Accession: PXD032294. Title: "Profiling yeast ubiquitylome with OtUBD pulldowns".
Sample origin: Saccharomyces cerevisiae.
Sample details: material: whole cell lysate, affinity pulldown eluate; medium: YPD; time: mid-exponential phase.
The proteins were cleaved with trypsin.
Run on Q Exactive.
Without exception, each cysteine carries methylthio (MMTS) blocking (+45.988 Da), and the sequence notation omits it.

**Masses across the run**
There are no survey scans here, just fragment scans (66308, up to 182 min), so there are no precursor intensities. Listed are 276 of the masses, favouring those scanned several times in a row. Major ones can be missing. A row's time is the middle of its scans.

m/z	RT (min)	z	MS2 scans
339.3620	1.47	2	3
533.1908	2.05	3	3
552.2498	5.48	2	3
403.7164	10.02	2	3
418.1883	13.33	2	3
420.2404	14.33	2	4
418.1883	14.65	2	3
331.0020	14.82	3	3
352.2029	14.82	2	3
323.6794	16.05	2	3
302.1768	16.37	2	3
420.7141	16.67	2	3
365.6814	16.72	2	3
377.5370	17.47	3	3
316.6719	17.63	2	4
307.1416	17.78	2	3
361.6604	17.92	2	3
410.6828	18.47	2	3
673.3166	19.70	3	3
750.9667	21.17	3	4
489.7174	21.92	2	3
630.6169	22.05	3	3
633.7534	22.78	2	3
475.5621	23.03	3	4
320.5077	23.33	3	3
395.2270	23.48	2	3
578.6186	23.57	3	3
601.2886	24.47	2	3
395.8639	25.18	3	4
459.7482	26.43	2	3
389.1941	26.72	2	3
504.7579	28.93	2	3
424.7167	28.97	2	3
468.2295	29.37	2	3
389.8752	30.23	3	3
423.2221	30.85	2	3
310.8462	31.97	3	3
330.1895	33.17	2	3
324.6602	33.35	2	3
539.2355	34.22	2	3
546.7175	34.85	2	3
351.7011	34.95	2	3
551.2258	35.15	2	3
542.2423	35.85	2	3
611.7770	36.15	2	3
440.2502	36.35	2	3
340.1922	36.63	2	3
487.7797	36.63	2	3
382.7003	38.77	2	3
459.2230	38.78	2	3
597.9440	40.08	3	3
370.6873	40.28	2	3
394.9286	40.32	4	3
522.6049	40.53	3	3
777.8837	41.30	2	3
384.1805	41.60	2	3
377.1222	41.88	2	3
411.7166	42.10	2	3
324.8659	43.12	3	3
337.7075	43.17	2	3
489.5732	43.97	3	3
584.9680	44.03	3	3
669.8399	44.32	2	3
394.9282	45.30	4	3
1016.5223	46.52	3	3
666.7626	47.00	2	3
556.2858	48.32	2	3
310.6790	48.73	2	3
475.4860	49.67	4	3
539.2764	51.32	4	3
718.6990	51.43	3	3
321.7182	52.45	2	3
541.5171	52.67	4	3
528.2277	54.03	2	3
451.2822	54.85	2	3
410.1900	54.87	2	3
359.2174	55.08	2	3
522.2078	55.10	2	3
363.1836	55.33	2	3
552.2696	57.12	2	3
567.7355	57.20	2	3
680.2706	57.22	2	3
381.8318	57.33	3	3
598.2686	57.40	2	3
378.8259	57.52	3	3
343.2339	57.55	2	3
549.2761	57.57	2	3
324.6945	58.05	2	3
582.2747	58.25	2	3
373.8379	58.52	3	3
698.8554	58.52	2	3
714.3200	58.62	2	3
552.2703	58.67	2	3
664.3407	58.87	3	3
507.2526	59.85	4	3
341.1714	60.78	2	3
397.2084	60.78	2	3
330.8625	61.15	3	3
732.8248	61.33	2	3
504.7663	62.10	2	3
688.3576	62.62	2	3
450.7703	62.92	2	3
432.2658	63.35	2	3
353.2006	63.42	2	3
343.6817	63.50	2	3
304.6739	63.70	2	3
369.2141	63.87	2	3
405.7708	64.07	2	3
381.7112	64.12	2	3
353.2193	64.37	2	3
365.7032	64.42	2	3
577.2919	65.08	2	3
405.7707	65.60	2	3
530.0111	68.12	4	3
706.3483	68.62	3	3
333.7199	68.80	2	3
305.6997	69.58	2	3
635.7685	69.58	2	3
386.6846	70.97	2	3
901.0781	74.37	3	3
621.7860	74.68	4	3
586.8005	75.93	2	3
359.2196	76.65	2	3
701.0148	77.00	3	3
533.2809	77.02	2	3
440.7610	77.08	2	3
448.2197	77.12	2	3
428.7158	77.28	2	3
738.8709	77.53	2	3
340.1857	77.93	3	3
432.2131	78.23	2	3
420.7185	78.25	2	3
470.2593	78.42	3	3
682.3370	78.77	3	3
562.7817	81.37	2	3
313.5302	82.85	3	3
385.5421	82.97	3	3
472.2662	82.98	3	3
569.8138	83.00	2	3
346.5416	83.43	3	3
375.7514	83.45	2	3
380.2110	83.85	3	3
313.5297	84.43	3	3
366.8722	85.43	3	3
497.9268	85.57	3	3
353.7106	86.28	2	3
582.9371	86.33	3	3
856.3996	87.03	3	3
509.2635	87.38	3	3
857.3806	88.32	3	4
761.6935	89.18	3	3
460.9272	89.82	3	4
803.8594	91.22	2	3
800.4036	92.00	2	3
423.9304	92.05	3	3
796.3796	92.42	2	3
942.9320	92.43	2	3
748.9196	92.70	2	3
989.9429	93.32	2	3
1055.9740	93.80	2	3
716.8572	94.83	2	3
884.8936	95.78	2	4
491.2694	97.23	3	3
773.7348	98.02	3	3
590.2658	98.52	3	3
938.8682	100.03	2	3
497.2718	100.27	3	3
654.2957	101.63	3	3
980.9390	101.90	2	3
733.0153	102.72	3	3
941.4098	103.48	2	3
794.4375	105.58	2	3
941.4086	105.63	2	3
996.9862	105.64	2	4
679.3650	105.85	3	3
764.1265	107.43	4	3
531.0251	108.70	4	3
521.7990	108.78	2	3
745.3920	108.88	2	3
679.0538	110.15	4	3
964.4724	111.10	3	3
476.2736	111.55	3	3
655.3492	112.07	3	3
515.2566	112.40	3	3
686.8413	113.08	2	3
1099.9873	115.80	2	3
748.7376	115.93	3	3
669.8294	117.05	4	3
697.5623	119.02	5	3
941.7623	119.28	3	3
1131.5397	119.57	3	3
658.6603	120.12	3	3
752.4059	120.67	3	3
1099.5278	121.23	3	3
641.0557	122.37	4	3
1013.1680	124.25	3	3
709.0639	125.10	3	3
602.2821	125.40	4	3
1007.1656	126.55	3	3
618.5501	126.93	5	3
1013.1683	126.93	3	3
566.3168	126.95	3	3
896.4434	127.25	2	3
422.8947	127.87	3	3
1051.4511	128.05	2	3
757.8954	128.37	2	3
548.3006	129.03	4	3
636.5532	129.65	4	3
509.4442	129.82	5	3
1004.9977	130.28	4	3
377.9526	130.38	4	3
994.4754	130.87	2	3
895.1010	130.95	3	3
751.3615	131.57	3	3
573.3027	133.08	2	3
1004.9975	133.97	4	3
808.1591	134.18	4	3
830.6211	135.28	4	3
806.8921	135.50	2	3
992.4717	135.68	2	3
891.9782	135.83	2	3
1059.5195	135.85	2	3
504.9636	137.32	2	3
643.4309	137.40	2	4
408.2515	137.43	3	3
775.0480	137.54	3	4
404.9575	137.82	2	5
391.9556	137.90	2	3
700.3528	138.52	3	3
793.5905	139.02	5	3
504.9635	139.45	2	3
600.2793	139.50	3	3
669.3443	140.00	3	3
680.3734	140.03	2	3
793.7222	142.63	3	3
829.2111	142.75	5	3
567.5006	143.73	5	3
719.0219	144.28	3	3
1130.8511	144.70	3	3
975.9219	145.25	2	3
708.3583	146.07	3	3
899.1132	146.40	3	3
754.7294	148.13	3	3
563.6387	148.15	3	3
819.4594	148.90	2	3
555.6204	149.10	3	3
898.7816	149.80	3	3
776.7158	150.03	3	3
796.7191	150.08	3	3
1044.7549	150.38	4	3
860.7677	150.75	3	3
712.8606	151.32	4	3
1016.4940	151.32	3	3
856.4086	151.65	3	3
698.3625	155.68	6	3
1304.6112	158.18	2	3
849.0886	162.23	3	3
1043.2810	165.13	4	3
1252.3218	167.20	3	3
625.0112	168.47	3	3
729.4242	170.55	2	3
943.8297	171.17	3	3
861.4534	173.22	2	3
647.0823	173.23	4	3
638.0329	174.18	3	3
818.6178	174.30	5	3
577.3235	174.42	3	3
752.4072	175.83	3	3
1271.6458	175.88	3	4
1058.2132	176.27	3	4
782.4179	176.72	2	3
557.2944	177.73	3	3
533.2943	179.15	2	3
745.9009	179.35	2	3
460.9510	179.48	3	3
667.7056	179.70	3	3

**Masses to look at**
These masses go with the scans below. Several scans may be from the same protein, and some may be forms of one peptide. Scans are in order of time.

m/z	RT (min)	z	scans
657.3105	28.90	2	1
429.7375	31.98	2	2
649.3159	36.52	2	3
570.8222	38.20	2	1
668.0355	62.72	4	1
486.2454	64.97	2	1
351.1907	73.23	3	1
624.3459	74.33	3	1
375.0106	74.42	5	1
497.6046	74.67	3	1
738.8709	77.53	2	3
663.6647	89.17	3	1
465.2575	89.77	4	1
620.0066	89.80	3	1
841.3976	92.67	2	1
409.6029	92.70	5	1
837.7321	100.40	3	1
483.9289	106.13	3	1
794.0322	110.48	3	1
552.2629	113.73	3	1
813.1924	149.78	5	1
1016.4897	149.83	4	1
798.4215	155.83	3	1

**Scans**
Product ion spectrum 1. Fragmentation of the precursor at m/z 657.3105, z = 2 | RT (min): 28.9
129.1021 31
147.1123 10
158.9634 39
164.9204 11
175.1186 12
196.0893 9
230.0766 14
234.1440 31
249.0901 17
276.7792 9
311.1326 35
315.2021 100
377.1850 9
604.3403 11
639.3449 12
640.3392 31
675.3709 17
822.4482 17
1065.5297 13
Interpretation: M[Oxidation]TNEFAGGTNKK (highly likely)
Protein: tRNA-dihydrouridine(47) synthase [NAD(P)(+)] (DUS3, Q06053)
Marked peaks:
147.11,y1
604.34,y6
675.37,y7
822.45,y8
1065.53,y10
249.09,b2
129.10,y1-H2O

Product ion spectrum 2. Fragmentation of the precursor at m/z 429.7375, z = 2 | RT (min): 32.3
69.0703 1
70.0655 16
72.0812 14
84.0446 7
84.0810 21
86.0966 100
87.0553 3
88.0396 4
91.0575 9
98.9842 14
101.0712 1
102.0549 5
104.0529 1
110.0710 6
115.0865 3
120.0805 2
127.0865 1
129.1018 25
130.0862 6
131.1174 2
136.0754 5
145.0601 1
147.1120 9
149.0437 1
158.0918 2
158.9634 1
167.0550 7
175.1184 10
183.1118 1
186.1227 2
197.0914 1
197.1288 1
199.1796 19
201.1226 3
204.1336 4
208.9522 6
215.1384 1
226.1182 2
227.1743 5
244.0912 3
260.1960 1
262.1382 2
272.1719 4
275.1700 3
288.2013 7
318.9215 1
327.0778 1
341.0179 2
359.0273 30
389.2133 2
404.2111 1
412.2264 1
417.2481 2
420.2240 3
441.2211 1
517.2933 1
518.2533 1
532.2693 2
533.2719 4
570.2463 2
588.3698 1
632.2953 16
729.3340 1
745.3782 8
Interpretation: ILNENAGK (almost certain)
Protein: GTPase-activating protein GYP2 (MDR1, P53258)
Marked peaks:
147.11,y1
204.13,y2
275.17,y3
389.21,y4
518.25,y5
632.30,y6
745.38,y7
227.17,b2
129.10,y1-H2O
130.09,y1-NH3
186.12,y2-H2O
199.18,a2
244.09,internal NE
84.04,imm E-H2O
84.08,imm K-NH3
86.10,imm L/I
87.06,imm N
102.05,imm E

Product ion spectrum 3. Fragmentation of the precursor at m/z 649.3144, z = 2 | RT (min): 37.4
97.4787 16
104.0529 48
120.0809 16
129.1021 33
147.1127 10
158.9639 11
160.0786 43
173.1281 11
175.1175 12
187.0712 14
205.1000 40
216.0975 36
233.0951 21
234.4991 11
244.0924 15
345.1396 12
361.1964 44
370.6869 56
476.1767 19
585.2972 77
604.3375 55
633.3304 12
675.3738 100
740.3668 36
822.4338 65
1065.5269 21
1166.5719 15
Compared with scan 1, this peptide measures about 15.99 Da lighter. The peaks in common include that scan's y1, y6, y7, y8 and y10. Shifted by that mass: that scan's b2 to 233.10.
Interpretation: MTNEFAGGTNKK (almost certain)
Protein: tRNA-dihydrouridine(47) synthase [NAD(P)(+)] (DUS3, Q06053)
Marked peaks:
147.11,y1
604.34,y6
675.37,y7
822.43,y8
1065.53,y10
1166.57,y11
233.10,b2
476.18,b4
129.10,y1-H2O
205.10,a2
216.10,internal TN
244.09,internal NE
345.14,internal TNE
104.05,imm M
120.08,imm F

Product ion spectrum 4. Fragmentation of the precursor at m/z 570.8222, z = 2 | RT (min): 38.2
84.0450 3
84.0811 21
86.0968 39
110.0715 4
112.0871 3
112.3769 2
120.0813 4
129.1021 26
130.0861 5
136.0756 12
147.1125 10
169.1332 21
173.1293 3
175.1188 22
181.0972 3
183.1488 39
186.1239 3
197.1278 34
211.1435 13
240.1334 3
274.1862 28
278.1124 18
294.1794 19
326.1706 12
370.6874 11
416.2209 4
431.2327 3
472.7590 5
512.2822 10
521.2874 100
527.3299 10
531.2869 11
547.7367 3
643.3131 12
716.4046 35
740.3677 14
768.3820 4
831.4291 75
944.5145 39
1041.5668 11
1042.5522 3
Interpretation: VPIDGKQEVR (almost certain)
Protein: Plasma membrane-associated coenzyme Q6 reductase PGA3 (PGA3, Q12746)
Marked peaks:
175.12,y1
274.19,y2
531.29,y4
716.40,y6
831.43,y7
416.22,y7(2+)
944.51,y8
472.76,y8(2+)
1041.57,y9
521.29,y9(2+)
197.13,b2
512.28,y9-H2O(2+)
169.13,a2
183.15,internal PI-CO
186.12,internal GK
211.14,internal PI
326.17,internal PID
84.05,imm E-H2O
84.08,imm K-NH3
86.10,imm L/I
112.09,imm R-NH3

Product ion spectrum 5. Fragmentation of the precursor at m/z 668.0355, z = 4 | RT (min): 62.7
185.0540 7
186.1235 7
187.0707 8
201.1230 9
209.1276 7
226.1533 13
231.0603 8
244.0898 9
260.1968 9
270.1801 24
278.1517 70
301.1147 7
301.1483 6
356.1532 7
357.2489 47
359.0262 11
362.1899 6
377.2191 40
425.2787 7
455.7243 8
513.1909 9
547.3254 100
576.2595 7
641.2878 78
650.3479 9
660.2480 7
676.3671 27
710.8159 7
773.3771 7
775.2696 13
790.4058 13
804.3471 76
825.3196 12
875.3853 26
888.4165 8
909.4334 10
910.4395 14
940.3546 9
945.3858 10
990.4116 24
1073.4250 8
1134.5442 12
Interpretation: KPNEGDYADGKDEDDDDNEGLVMK (highly likely)
Protein: Uncharacterized membrane protein YGL140C (YGL140C, P53120)
Marked peaks:
278.15,y2
377.22,y3
547.33,y5
676.37,y6
790.41,y7
226.15,b2
641.29,b6
804.35,b7
875.39,b8
990.41,b9
825.32,b15(2+)
940.35,b17(2+)
773.38,y7-NH3
888.42,y8-NH3
209.13,b2-NH3
186.12,internal GK
187.07,internal EG
231.06,internal DD
244.09,internal NE
270.18,internal GLV
301.11,internal NEG
301.15,internal DGK
513.19,internal PNEGD

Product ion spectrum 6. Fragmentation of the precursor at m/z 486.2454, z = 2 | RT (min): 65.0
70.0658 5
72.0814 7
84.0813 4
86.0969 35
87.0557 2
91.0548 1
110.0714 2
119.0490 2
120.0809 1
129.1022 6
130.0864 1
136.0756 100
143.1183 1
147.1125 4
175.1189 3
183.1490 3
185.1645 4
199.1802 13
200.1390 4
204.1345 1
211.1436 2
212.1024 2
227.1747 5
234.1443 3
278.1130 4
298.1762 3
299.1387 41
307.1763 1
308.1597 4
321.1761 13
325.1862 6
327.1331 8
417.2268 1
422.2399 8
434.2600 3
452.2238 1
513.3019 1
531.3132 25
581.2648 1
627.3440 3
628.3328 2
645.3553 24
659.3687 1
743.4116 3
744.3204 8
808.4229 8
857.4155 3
Interpretation: YYNPISSK (almost certain)
Protein: Plasma membrane-associated coenzyme Q6 reductase PGA3 (PGA3, Q12746)
Marked peaks:
147.11,y1
234.14,y2
321.18,y3
434.26,y4
531.31,y5
645.36,y6
808.42,y7
327.13,b2
129.10,y1-H2O
130.09,y1-NH3
513.30,y5-H2O
627.34,y6-H2O
628.33,y6-NH3
299.14,a2
183.15,internal PI-CO
211.14,internal PI
212.10,internal NP
278.11,internal YN
298.18,internal PIS
325.19,internal NPI
70.07,imm P
84.08,imm K-NH3
86.10,imm L/I
87.06,imm N
136.08,imm Y

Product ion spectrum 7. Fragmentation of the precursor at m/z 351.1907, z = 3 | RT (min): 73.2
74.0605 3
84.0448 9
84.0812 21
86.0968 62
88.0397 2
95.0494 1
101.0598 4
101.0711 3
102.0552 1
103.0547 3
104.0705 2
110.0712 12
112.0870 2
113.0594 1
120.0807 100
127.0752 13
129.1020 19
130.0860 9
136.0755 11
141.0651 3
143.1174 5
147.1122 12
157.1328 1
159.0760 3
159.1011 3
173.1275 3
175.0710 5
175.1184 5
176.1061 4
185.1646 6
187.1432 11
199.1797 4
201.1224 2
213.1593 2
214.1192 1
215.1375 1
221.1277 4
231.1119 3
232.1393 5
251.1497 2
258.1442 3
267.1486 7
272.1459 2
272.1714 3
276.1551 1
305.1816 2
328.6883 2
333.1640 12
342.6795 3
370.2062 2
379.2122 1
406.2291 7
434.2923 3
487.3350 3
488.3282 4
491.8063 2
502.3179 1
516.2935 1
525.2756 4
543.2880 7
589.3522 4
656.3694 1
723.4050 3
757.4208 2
Interpretation: FFTLHTGTK (almost certain)
Protein: Ubiquitin carboxyl-terminal hydrolase 7 (UBP7, P40453)
Marked peaks:
147.11,y1
74.06,y1(2+)
305.18,y3
406.23,y4
543.29,y5
272.15,y5(2+)
656.37,y6
328.69,y6(2+)
757.42,y7
379.21,y7(2+)
129.10,y1-H2O
130.09,y1-NH3
525.28,y5-H2O
370.21,y7-H2O(2+)
267.15,a2
141.07,internal TG-H2O
159.08,internal TG
187.14,internal TL-CO
215.14,internal TL
251.15,internal LH
84.08,imm K-NH3
86.10,imm L/I
110.07,imm H
120.08,imm F

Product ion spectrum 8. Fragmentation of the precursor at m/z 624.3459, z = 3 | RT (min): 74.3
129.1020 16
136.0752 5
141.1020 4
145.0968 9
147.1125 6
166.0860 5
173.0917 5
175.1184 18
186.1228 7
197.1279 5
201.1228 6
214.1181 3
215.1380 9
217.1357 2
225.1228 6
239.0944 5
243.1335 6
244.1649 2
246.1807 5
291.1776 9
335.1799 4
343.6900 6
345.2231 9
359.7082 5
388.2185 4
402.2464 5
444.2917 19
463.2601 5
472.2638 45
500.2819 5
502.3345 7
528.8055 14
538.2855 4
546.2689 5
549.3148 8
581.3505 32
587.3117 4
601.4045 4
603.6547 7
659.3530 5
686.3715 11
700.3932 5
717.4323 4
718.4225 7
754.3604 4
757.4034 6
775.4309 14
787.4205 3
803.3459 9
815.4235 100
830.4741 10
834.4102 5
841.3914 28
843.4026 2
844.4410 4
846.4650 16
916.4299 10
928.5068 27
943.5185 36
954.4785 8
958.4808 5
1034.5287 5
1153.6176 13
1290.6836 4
Interpretation: TRLESLDIPAGHHVAVR (almost certain)
Protein: Plasma membrane-associated coenzyme Q6 reductase PGA3 (PGA3, Q12746)
Marked peaks:
175.12,y1
345.22,y3
444.29,y4
581.35,y5
291.18,y5(2+)
359.71,y6(2+)
775.43,y7
388.22,y7(2+)
846.47,y8
943.52,y9
472.26,y9(2+)
528.81,y10(2+)
686.37,y13(2+)
186.12,b3(2+)
500.28,b4
587.31,b5
700.39,b6
815.42,b7
928.51,b8
1153.62,b11
1290.68,b12
201.12,internal SL
215.14,internal LE-CO
225.12,internal LE-H2O
243.13,internal LE
Probable co-eluting peptide: RLEM[Oxidation]LQQNSAHFLNR (3+, m/z 624.99): y3 402.25, b4 546.27, y4 549.31, b5 659.35, y6 757.40, y7 844.44, y8 958.48

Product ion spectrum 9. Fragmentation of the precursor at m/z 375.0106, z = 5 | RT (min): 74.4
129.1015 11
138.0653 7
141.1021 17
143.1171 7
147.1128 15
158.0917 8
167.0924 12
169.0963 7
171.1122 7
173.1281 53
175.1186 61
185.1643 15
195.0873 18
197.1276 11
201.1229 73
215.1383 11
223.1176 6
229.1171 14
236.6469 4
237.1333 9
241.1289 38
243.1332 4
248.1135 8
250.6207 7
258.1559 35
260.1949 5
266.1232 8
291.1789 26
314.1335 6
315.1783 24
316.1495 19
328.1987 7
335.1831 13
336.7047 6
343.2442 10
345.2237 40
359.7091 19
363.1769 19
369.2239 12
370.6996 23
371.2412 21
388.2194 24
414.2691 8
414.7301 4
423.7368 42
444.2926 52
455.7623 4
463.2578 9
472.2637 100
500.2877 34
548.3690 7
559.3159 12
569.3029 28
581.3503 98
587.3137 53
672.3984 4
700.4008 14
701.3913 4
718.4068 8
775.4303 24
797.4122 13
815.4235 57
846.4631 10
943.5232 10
Same neutral mass as scan 8, in a different charge state and at about the same time. The peaks in common include scan 8's y5, y5(2+), y6(2+), y7, y7(2+), y8, y9 and y9(2+).
Interpretation: TRLESLDIPAGHHVAVR (almost certain)
Protein: Plasma membrane-associated coenzyme Q6 reductase PGA3 (PGA3, Q12746)
Marked peaks:
175.12,y1
345.22,y3
444.29,y4
581.35,y5
291.18,y5(2+)
718.41,y6
359.71,y6(2+)
775.43,y7
388.22,y7(2+)
846.46,y8
423.74,y8(2+)
943.52,y9
472.26,y9(2+)
315.18,y9(3+)
258.16,b2
371.24,b3
587.31,b5
700.40,b6
815.42,b7
158.09,y1-NH3
328.20,y3-NH3
241.13,b2-NH3
569.30,b5-H2O
797.41,b7-H2O
343.24,a3
559.32,a5
672.40,a6
141.10,internal PA-CO
143.12,internal VA-CO
167.09,internal GH-CO
169.10,internal PA
171.11,internal VA
173.13,internal SL-CO
195.09,internal GH
201.12,internal SL
215.14,internal LE-CO
229.12,internal LD
237.13,internal HV
243.13,internal LE
266.12,internal AGH
316.15,internal SLD
363.18,internal PAGH

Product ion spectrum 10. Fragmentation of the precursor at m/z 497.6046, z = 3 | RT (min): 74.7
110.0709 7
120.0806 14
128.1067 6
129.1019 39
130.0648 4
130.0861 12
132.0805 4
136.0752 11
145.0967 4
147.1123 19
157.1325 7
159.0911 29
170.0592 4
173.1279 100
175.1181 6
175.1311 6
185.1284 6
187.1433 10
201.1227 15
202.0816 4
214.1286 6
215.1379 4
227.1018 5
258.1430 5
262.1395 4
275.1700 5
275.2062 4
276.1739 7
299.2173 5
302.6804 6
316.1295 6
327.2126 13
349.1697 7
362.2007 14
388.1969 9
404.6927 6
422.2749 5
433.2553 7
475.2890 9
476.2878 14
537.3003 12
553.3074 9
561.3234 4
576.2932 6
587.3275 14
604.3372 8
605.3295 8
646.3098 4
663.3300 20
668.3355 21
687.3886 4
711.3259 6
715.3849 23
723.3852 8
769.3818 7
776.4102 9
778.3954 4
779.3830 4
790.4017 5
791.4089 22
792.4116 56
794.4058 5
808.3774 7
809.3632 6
Interpretation: IRYPGQISNLSDK (almost certain)
Protein: Uncharacterized membrane protein YGL140C (YGL140C, P53120)
Marked peaks:
147.11,y1
262.14,y2
349.17,y3
576.29,y5
663.33,y6
776.41,y7
433.26,b3
587.33,b5
715.38,b6
129.10,y1-H2O
130.09,y1-NH3
646.31,y6-NH3
687.39,a6
136.08,imm Y
Probable co-eluting peptide: GRIPEDTWDFKK (3+, m/z 497.92): b2 214.13, y2 275.21, b3 327.21, y3 422.27, y4 537.30, b5 553.31, b6 668.34, b7 769.38

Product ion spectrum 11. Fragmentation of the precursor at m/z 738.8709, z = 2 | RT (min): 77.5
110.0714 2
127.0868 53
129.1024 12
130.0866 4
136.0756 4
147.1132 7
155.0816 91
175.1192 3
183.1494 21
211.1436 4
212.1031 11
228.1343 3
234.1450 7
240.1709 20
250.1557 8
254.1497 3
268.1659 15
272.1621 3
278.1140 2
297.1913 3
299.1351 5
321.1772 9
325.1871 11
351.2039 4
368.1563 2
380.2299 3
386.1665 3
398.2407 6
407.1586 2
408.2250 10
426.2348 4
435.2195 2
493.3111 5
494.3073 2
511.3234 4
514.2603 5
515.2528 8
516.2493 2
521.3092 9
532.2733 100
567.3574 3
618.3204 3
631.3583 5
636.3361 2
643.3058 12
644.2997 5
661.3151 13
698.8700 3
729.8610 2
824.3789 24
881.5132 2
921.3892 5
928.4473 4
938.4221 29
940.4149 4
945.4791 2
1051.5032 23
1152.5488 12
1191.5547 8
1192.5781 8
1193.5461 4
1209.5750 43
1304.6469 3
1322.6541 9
Interpretation: GPIGTLNYEPNSSK (almost certain)
Protein: Plasma membrane-associated coenzyme Q6 reductase PGA3 (PGA3, Q12746)
Marked peaks:
147.11,y1
234.15,y2
321.18,y3
435.22,y4
532.27,y5
661.32,y6
824.38,y7
938.42,y8
1051.50,y9
1152.55,y10
1209.58,y11
1322.65,y12
155.08,b2
268.17,b3
325.19,b4
426.23,b5
129.10,y1-H2O
130.09,y1-NH3
514.26,y5-H2O
643.31,y6-H2O
921.39,y8-NH3
1191.55,y11-H2O
1304.65,y12-H2O
250.16,b3-H2O
408.23,b5-H2O
521.31,b6-H2O
636.34,b7-NH3
928.45,b9-NH3
127.09,a2
240.17,a3
297.19,a4
398.24,a5
729.86,precursor-H2O(2+)
183.15,internal PI-CO
211.14,internal PI
212.10,internal PN
228.13,internal LN
254.15,internal IGT-H2O
272.16,internal IGT
278.11,internal NY
299.14,internal PNS
386.17,internal PNSS
407.16,internal NYE
136.08,imm Y

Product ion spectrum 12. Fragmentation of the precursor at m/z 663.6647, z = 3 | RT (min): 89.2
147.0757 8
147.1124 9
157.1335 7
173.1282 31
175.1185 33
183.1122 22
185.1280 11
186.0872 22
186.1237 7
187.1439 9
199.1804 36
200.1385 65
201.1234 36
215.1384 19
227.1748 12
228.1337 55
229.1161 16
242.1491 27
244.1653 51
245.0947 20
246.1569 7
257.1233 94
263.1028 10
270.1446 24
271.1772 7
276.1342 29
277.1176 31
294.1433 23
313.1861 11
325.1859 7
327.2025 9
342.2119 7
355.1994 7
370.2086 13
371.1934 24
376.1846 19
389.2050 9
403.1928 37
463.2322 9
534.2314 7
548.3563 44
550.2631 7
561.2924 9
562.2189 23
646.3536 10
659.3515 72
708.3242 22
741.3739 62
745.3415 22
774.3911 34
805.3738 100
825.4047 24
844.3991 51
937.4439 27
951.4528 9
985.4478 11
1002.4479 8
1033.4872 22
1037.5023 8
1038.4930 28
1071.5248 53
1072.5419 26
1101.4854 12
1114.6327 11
Interpretation: NIVKDDASLDLPM[Oxidation]TSEPK (almost certain)
Protein: Uncharacterized membrane protein YGL140C (YGL140C, P53120)
Marked peaks:
147.11,y1
244.17,y2
561.29,y5
708.32,y6
805.37,y7
403.19,y7(2+)
1033.49,y9
228.13,b2
327.20,b3
1071.52,b10
355.20,y3-H2O
741.37,y7-CH4SO
371.19,y7-CH4SO(2+)
825.40,b8-H2O
200.14,a2
562.22,internal PM[Oxidation]TSE

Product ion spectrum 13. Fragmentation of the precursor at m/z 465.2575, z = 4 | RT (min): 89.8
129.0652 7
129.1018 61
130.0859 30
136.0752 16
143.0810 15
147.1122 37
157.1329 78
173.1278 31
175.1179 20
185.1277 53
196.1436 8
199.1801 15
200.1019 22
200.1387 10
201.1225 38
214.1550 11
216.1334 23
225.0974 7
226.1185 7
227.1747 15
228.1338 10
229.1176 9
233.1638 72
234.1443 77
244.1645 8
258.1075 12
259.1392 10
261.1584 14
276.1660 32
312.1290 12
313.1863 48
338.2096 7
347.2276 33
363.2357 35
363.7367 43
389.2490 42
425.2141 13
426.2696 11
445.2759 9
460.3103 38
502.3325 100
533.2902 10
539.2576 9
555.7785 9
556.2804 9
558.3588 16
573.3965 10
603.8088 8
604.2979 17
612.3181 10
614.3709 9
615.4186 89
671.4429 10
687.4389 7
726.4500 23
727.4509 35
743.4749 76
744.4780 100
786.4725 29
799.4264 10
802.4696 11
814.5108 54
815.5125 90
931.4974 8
Interpretation: FLSSHLNKEDNILISK (almost certain)
Protein: tRNA-dihydrouridine(47) synthase [NAD(P)(+)] (DUS3, Q06053)
Marked peaks:
147.11,y1
234.14,y2
347.23,y3
460.31,y4
573.40,y5
687.44,y6
802.47,y7
931.50,y8
799.43,y14(2+)
533.29,y14(3+)
261.16,b2
129.10,y1-H2O
130.09,y1-NH3
216.13,y2-H2O
233.16,a2
312.13,internal SSH
425.21,internal LSSH

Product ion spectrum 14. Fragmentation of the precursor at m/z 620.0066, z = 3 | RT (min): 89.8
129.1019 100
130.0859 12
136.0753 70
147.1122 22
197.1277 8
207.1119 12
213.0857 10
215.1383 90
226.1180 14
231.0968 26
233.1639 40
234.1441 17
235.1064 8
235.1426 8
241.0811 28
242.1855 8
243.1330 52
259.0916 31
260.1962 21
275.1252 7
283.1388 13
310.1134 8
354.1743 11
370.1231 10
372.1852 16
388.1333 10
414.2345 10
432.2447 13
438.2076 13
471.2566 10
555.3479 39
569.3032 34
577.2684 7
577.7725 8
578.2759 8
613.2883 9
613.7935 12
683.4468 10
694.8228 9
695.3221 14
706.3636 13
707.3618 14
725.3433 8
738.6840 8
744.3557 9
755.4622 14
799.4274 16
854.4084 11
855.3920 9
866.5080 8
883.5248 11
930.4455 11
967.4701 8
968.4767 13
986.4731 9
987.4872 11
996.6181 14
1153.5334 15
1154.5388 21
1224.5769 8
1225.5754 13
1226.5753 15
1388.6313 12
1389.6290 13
The same neutral mass as scan 13, in a different charge state and at about the same time. The peaks in common include that scan's y1, y2 and y14(2+).
Interpretation: FLSSHLNKEDNILISK (about even)
Protein: tRNA-dihydrouridine(47) synthase [NAD(P)(+)] (DUS3, Q06053), if the peptide is right
Marked peaks:
147.11,y1
234.14,y2
799.43,y14(2+)
129.10,y1-H2O
130.09,y1-NH3
1154.54,b10-NH3
577.77,b10-NH3(2+)
233.16,a2
578.28,b10-NH3(2+) M+1

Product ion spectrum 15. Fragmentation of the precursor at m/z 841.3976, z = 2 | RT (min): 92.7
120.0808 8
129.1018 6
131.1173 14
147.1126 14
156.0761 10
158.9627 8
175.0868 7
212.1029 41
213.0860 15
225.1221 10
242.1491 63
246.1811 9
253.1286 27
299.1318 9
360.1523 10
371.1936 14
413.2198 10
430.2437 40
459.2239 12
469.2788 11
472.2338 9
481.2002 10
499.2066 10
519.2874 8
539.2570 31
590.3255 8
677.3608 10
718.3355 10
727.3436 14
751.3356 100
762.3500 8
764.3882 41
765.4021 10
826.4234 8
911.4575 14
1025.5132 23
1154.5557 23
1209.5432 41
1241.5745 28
Interpretation: unassigned

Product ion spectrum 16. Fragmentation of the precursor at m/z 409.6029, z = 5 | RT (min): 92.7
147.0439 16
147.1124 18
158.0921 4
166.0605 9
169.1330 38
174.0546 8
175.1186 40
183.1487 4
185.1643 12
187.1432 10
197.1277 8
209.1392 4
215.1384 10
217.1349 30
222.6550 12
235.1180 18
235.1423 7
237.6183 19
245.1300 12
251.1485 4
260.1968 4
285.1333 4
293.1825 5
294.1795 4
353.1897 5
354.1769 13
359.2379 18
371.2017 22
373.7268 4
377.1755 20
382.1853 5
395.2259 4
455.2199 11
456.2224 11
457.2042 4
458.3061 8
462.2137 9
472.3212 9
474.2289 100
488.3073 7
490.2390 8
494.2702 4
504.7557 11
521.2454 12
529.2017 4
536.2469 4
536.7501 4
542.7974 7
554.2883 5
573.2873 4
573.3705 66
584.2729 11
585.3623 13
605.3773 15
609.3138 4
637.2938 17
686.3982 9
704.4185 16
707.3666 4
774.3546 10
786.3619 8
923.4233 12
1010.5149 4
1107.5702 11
Interpretation: YPHFQVHYVVHYPSDR (highly likely)
Protein: Plasma membrane-associated coenzyme Q6 reductase PGA3 (PGA3, Q12746)
Marked peaks:
175.12,y1
377.18,y3
474.23,y4
237.62,y4(2+)
637.29,y5
774.35,y6
455.22,b7(2+)
536.75,b8(2+)
158.09,y1-NH3
456.22,y4-H2O
457.20,y4-NH3
382.19,internal PHF
609.31,internal PHFQV
Probable co-eluting peptide: KQNVPFHEFDTFK (4+, m/z 409.96): y1 147.11, y2 294.18, b3 371.20, y3 395.23, y6 786.36, y7 923.42

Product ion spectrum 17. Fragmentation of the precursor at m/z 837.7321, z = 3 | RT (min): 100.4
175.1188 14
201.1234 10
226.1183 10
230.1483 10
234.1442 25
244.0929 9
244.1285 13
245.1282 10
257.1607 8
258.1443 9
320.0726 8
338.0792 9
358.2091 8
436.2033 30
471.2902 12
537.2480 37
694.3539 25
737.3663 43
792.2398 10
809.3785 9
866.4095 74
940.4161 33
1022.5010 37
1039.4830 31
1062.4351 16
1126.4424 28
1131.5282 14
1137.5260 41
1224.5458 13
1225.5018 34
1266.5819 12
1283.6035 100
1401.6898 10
Interpretation: TKQINENTSDLEDGVESITSDSK with an M+1 precursor (almost certain)
Protein: Leu/Val/Ile amino-acid permease (BAP2, P38084)
Marked peaks:
234.14,y2
436.20,y4
537.25,y5
737.37,y7
866.41,y8
1022.50,y10
1137.53,y11
1266.58,y12
230.15,b2
358.21,b3
471.29,b4
1131.53,b10
201.12,internal SI
244.09,internal NE
257.16,internal KQ

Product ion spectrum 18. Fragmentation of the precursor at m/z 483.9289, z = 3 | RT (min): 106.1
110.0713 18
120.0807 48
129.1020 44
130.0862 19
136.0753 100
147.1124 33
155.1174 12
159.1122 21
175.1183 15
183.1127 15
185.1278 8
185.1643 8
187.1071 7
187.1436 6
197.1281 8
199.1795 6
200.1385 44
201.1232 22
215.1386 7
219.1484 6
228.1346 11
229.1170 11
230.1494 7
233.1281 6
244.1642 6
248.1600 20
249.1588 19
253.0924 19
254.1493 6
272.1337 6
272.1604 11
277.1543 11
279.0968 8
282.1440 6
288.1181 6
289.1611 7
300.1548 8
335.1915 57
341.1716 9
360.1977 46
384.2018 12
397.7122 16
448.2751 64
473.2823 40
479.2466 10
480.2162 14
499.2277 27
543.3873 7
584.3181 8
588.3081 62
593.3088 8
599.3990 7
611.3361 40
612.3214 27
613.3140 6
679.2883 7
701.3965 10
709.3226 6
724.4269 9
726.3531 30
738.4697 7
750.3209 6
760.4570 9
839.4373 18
Interpretation: FVHDINLYLSTK (almost certain)
Protein: tRNA-dihydrouridine(47) synthase [NAD(P)(+)] (DUS3, Q06053)
Marked peaks:
147.11,y1
248.16,y2
335.19,y3
448.28,y4
611.34,y5
724.43,y6
384.20,b3
499.23,b4
726.35,b6
839.44,b7
129.10,y1-H2O
130.09,y1-NH3
230.15,y2-H2O
709.32,b6-NH3
219.15,a2
183.11,internal LS-H2O
200.14,internal IN-CO
201.12,internal LS
228.13,internal IN
229.12,internal DI
249.16,internal LY-CO
253.09,internal HD
277.15,internal LY
480.22,internal HDIN
110.07,imm H
120.08,imm F
136.08,imm Y

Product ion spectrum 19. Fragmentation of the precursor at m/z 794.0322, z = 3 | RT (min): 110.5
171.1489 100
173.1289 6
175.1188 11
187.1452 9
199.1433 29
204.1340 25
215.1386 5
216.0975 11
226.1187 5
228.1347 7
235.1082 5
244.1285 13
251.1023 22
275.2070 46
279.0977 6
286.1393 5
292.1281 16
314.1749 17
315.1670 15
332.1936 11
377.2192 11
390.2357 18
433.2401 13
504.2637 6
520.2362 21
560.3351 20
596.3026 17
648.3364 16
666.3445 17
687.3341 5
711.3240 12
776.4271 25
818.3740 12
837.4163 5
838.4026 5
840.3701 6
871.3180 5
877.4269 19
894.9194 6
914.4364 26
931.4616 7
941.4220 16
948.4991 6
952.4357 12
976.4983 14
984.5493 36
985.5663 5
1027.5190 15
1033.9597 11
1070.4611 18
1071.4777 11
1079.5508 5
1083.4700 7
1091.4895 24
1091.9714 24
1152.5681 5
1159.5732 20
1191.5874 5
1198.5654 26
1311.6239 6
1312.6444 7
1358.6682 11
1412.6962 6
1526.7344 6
Interpretation: VVDYDDFNTLKETEDYTQGK (almost certain)
Protein: Protein AST2 (AST2, P39945)
Marked peaks:
204.13,y2
332.19,y3
433.24,y4
596.30,y5
711.32,y6
840.37,y7
941.42,y8
1070.46,y9
1198.57,y10
1311.62,y11
1412.70,y12
1526.73,y13
837.42,y14(2+)
894.92,y15(2+)
952.44,y16(2+)
1033.96,y17(2+)
1091.49,y18(2+)
199.14,b2
314.17,b3
315.17,y3-NH3
171.15,a2
187.15,internal TL-CO
215.14,internal TL
216.10,internal NT
251.10,internal DY-CO
279.10,internal DY

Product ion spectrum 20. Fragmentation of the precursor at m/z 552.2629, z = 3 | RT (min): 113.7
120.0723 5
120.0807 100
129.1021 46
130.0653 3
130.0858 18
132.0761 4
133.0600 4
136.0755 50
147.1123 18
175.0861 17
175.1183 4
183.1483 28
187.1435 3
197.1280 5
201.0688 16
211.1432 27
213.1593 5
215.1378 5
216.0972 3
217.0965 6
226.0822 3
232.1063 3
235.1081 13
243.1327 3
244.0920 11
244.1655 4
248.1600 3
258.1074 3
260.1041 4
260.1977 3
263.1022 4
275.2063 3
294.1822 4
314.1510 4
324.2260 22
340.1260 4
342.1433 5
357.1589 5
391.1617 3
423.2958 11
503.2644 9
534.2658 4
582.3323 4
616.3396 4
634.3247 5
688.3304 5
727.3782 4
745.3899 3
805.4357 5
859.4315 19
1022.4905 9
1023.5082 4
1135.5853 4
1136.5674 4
Interpretation: unknown

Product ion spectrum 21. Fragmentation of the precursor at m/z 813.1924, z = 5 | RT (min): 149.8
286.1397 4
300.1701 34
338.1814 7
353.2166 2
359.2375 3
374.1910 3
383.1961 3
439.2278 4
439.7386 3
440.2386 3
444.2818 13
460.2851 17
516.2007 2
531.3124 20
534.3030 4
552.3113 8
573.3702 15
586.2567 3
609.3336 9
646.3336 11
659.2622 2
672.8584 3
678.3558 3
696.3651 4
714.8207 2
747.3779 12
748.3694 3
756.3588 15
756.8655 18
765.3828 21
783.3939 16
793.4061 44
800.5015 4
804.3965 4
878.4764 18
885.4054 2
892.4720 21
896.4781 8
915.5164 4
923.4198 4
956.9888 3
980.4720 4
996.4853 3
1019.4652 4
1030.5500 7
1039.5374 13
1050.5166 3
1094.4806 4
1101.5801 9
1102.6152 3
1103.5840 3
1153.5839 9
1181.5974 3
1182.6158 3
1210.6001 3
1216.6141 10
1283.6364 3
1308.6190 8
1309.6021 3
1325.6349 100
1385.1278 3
Interpretation: SHITLGSSILDGLDDEDDEHNQVLNKDADDNLITAIR (highly likely)
Protein: Protein OPY2 (OPY2, Q06810)
Marked peaks:
359.24,y3
460.29,y4
573.37,y5
800.50,y7
915.52,y8
1030.55,y9
1101.58,y10
1216.61,y11
672.86,y12(2+)
765.38,y20(3+)
923.42,y24(3+)
1325.63,y36(3+)
338.18,b3
439.23,b4
552.31,b5
609.33,b6
696.37,b7
783.39,b8
896.48,b9
1181.60,b12
534.30,b5-H2O
678.36,b7-H2O
383.20,b8-H2O(2+)
878.48,b9-H2O
439.74,b9-H2O(2+)
286.14,internal LDG
440.24,b9-H2O(2+) M+1

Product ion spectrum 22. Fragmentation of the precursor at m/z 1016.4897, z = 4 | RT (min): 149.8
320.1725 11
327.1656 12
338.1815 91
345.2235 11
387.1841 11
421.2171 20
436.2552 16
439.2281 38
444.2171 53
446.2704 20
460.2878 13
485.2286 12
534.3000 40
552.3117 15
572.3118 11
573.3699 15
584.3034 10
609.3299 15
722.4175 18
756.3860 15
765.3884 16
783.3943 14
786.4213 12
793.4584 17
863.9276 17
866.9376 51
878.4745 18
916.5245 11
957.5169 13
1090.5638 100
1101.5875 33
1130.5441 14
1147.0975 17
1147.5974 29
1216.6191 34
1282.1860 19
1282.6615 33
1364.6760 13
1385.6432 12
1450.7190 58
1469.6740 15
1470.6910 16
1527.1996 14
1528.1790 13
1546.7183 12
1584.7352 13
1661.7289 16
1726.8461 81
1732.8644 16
Interpretation: SHITLGSSILDGLDDEDDEHN[Deamidated]QVLNKDADDNLITAIR (less likely) / SHITLGSSILDGLDDEDDEHNQ[Deamidated]VLNKDADDNLITAIR (less likely)
The site of the modification is ambiguous.
Protein: Protein OPY2 (OPY2, Q06810), if the peptide is right
Marked peaks (first sequence):
460.29,y4
573.37,y5
1101.59,y10
1216.62,y11
786.42,y14(2+)
338.18,b3
439.23,b4
552.31,b5
609.33,b6
783.39,b8
320.17,b3-H2O
421.22,b4-H2O
534.30,b5-H2O
765.39,b8-H2O
878.47,b9-H2O

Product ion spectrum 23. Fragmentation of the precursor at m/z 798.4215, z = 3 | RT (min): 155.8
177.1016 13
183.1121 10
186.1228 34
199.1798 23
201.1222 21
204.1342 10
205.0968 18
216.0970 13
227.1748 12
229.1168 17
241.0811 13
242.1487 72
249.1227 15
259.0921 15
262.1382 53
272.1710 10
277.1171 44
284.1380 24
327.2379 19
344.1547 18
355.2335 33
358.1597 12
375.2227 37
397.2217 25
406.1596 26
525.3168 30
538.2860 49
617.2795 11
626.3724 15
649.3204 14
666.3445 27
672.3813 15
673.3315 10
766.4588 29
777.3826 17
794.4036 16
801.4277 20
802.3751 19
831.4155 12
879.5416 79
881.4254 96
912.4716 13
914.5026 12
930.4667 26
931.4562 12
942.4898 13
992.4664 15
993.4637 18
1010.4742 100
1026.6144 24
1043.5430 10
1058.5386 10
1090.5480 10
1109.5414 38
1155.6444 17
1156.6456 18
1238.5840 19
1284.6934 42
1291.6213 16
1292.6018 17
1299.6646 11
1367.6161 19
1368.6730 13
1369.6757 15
Interpretation: GALIKPWIFEEVESQQYLDK (almost certain)
Protein: tRNA-dihydrouridine(47) synthase [NAD(P)(+)] (DUS3, Q06053)
Marked peaks:
262.14,y2
375.22,y3
538.29,y4
666.34,y5
794.40,y6
881.43,y7
1010.47,y8
1109.54,y9
1238.58,y10
1367.62,y11
242.15,b3
355.23,b4
766.46,b7
879.54,b8
1026.61,b9
1155.64,b10
1284.69,b11
649.32,y5-NH3
777.38,y6-NH3
992.47,y8-H2O
327.24,a4
199.18,internal LI-CO
201.12,internal EV-CO
216.10,internal SQ
227.17,internal LI
229.12,internal EV
241.08,internal EE-H2O
249.12,internal FE-CO
259.09,internal EE
277.12,internal FE
284.14,internal PW
344.15,internal SQQ
358.16,internal EEV
397.22,internal PWI
406.16,internal FEE
525.32,internal IKPW
673.33,internal PWIFE
802.38,internal PWIFEE
993.46,y8-H2O M+1
1156.65,b10 M+1

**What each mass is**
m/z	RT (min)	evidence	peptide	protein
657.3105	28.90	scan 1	M[Oxidation]TNEFAGGTNKK	DUS3
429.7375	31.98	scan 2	ILNENAGK	MDR1
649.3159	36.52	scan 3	MTNEFAGGTNKK	DUS3
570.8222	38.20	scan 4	VPIDGKQEVR	PGA3
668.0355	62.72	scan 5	KPNEGDYADGKDEDDDDNEGLVMK	YGL140C
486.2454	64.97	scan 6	YYNPISSK	PGA3
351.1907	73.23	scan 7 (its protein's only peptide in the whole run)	FFTLHTGTK	UBP7 (rests on one peptide)
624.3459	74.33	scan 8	TRLESLDIPAGHHVAVR	PGA3
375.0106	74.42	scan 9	TRLESLDIPAGHHVAVR	PGA3
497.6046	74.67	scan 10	IRYPGQISNLSDK	YGL140C
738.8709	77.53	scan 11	GPIGTLNYEPNSSK	PGA3
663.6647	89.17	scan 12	NIVKDDASLDLPM[Oxidation]TSEPK	YGL140C
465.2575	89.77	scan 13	FLSSHLNKEDNILISK	DUS3
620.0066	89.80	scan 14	FLSSHLNKEDNILISK (uncertain)	DUS3, if the peptide is right
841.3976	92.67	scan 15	unknown	-
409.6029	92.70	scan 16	YPHFQVHYVVHYPSDR	PGA3
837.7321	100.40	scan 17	TKQINENTSDLEDGVESITSDSK with an M+1 precursor	BAP2
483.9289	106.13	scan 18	FVHDINLYLSTK	DUS3
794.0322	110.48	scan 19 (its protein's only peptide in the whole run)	VVDYDDFNTLKETEDYTQGK	AST2 (rests on one peptide)
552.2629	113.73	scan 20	unknown	-
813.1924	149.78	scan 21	SHITLGSSILDGLDDEDDEHNQVLNKDADDNLITAIR	OPY2
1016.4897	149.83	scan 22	SHITLGSSILDGLDDEDDEHN[Deamidated]QVLNKDADDNLITAIR (only a guess)	OPY2, if the peptide is right
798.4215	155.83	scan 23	GALIKPWIFEEVESQQYLDK	DUS3

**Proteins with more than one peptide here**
- Scans 1, 3, 13, 18 and 23: 4 peptides of tRNA-dihydrouridine(47) synthase [NAD(P)(+)] (DUS3, Q06053). These scans cover residues 60-71, 117-128, 157-172 and 536-555 of its 668 residues. Scan 14 may belong here too.
- Scans 4, 6, 8, 9, 11 and 16: 5 peptides of Plasma membrane-associated coenzyme Q6 reductase PGA3 (PGA3, Q12746). These scans cover residues 96-130, 165-178 and 234-249 of its 312 residues.
- Scans 5, 10 and 12: 3 peptides of Uncharacterized membrane protein YGL140C (YGL140C, P53120). These scans cover residues 559-576, 958-970 and 973-996 of its 1219 residues.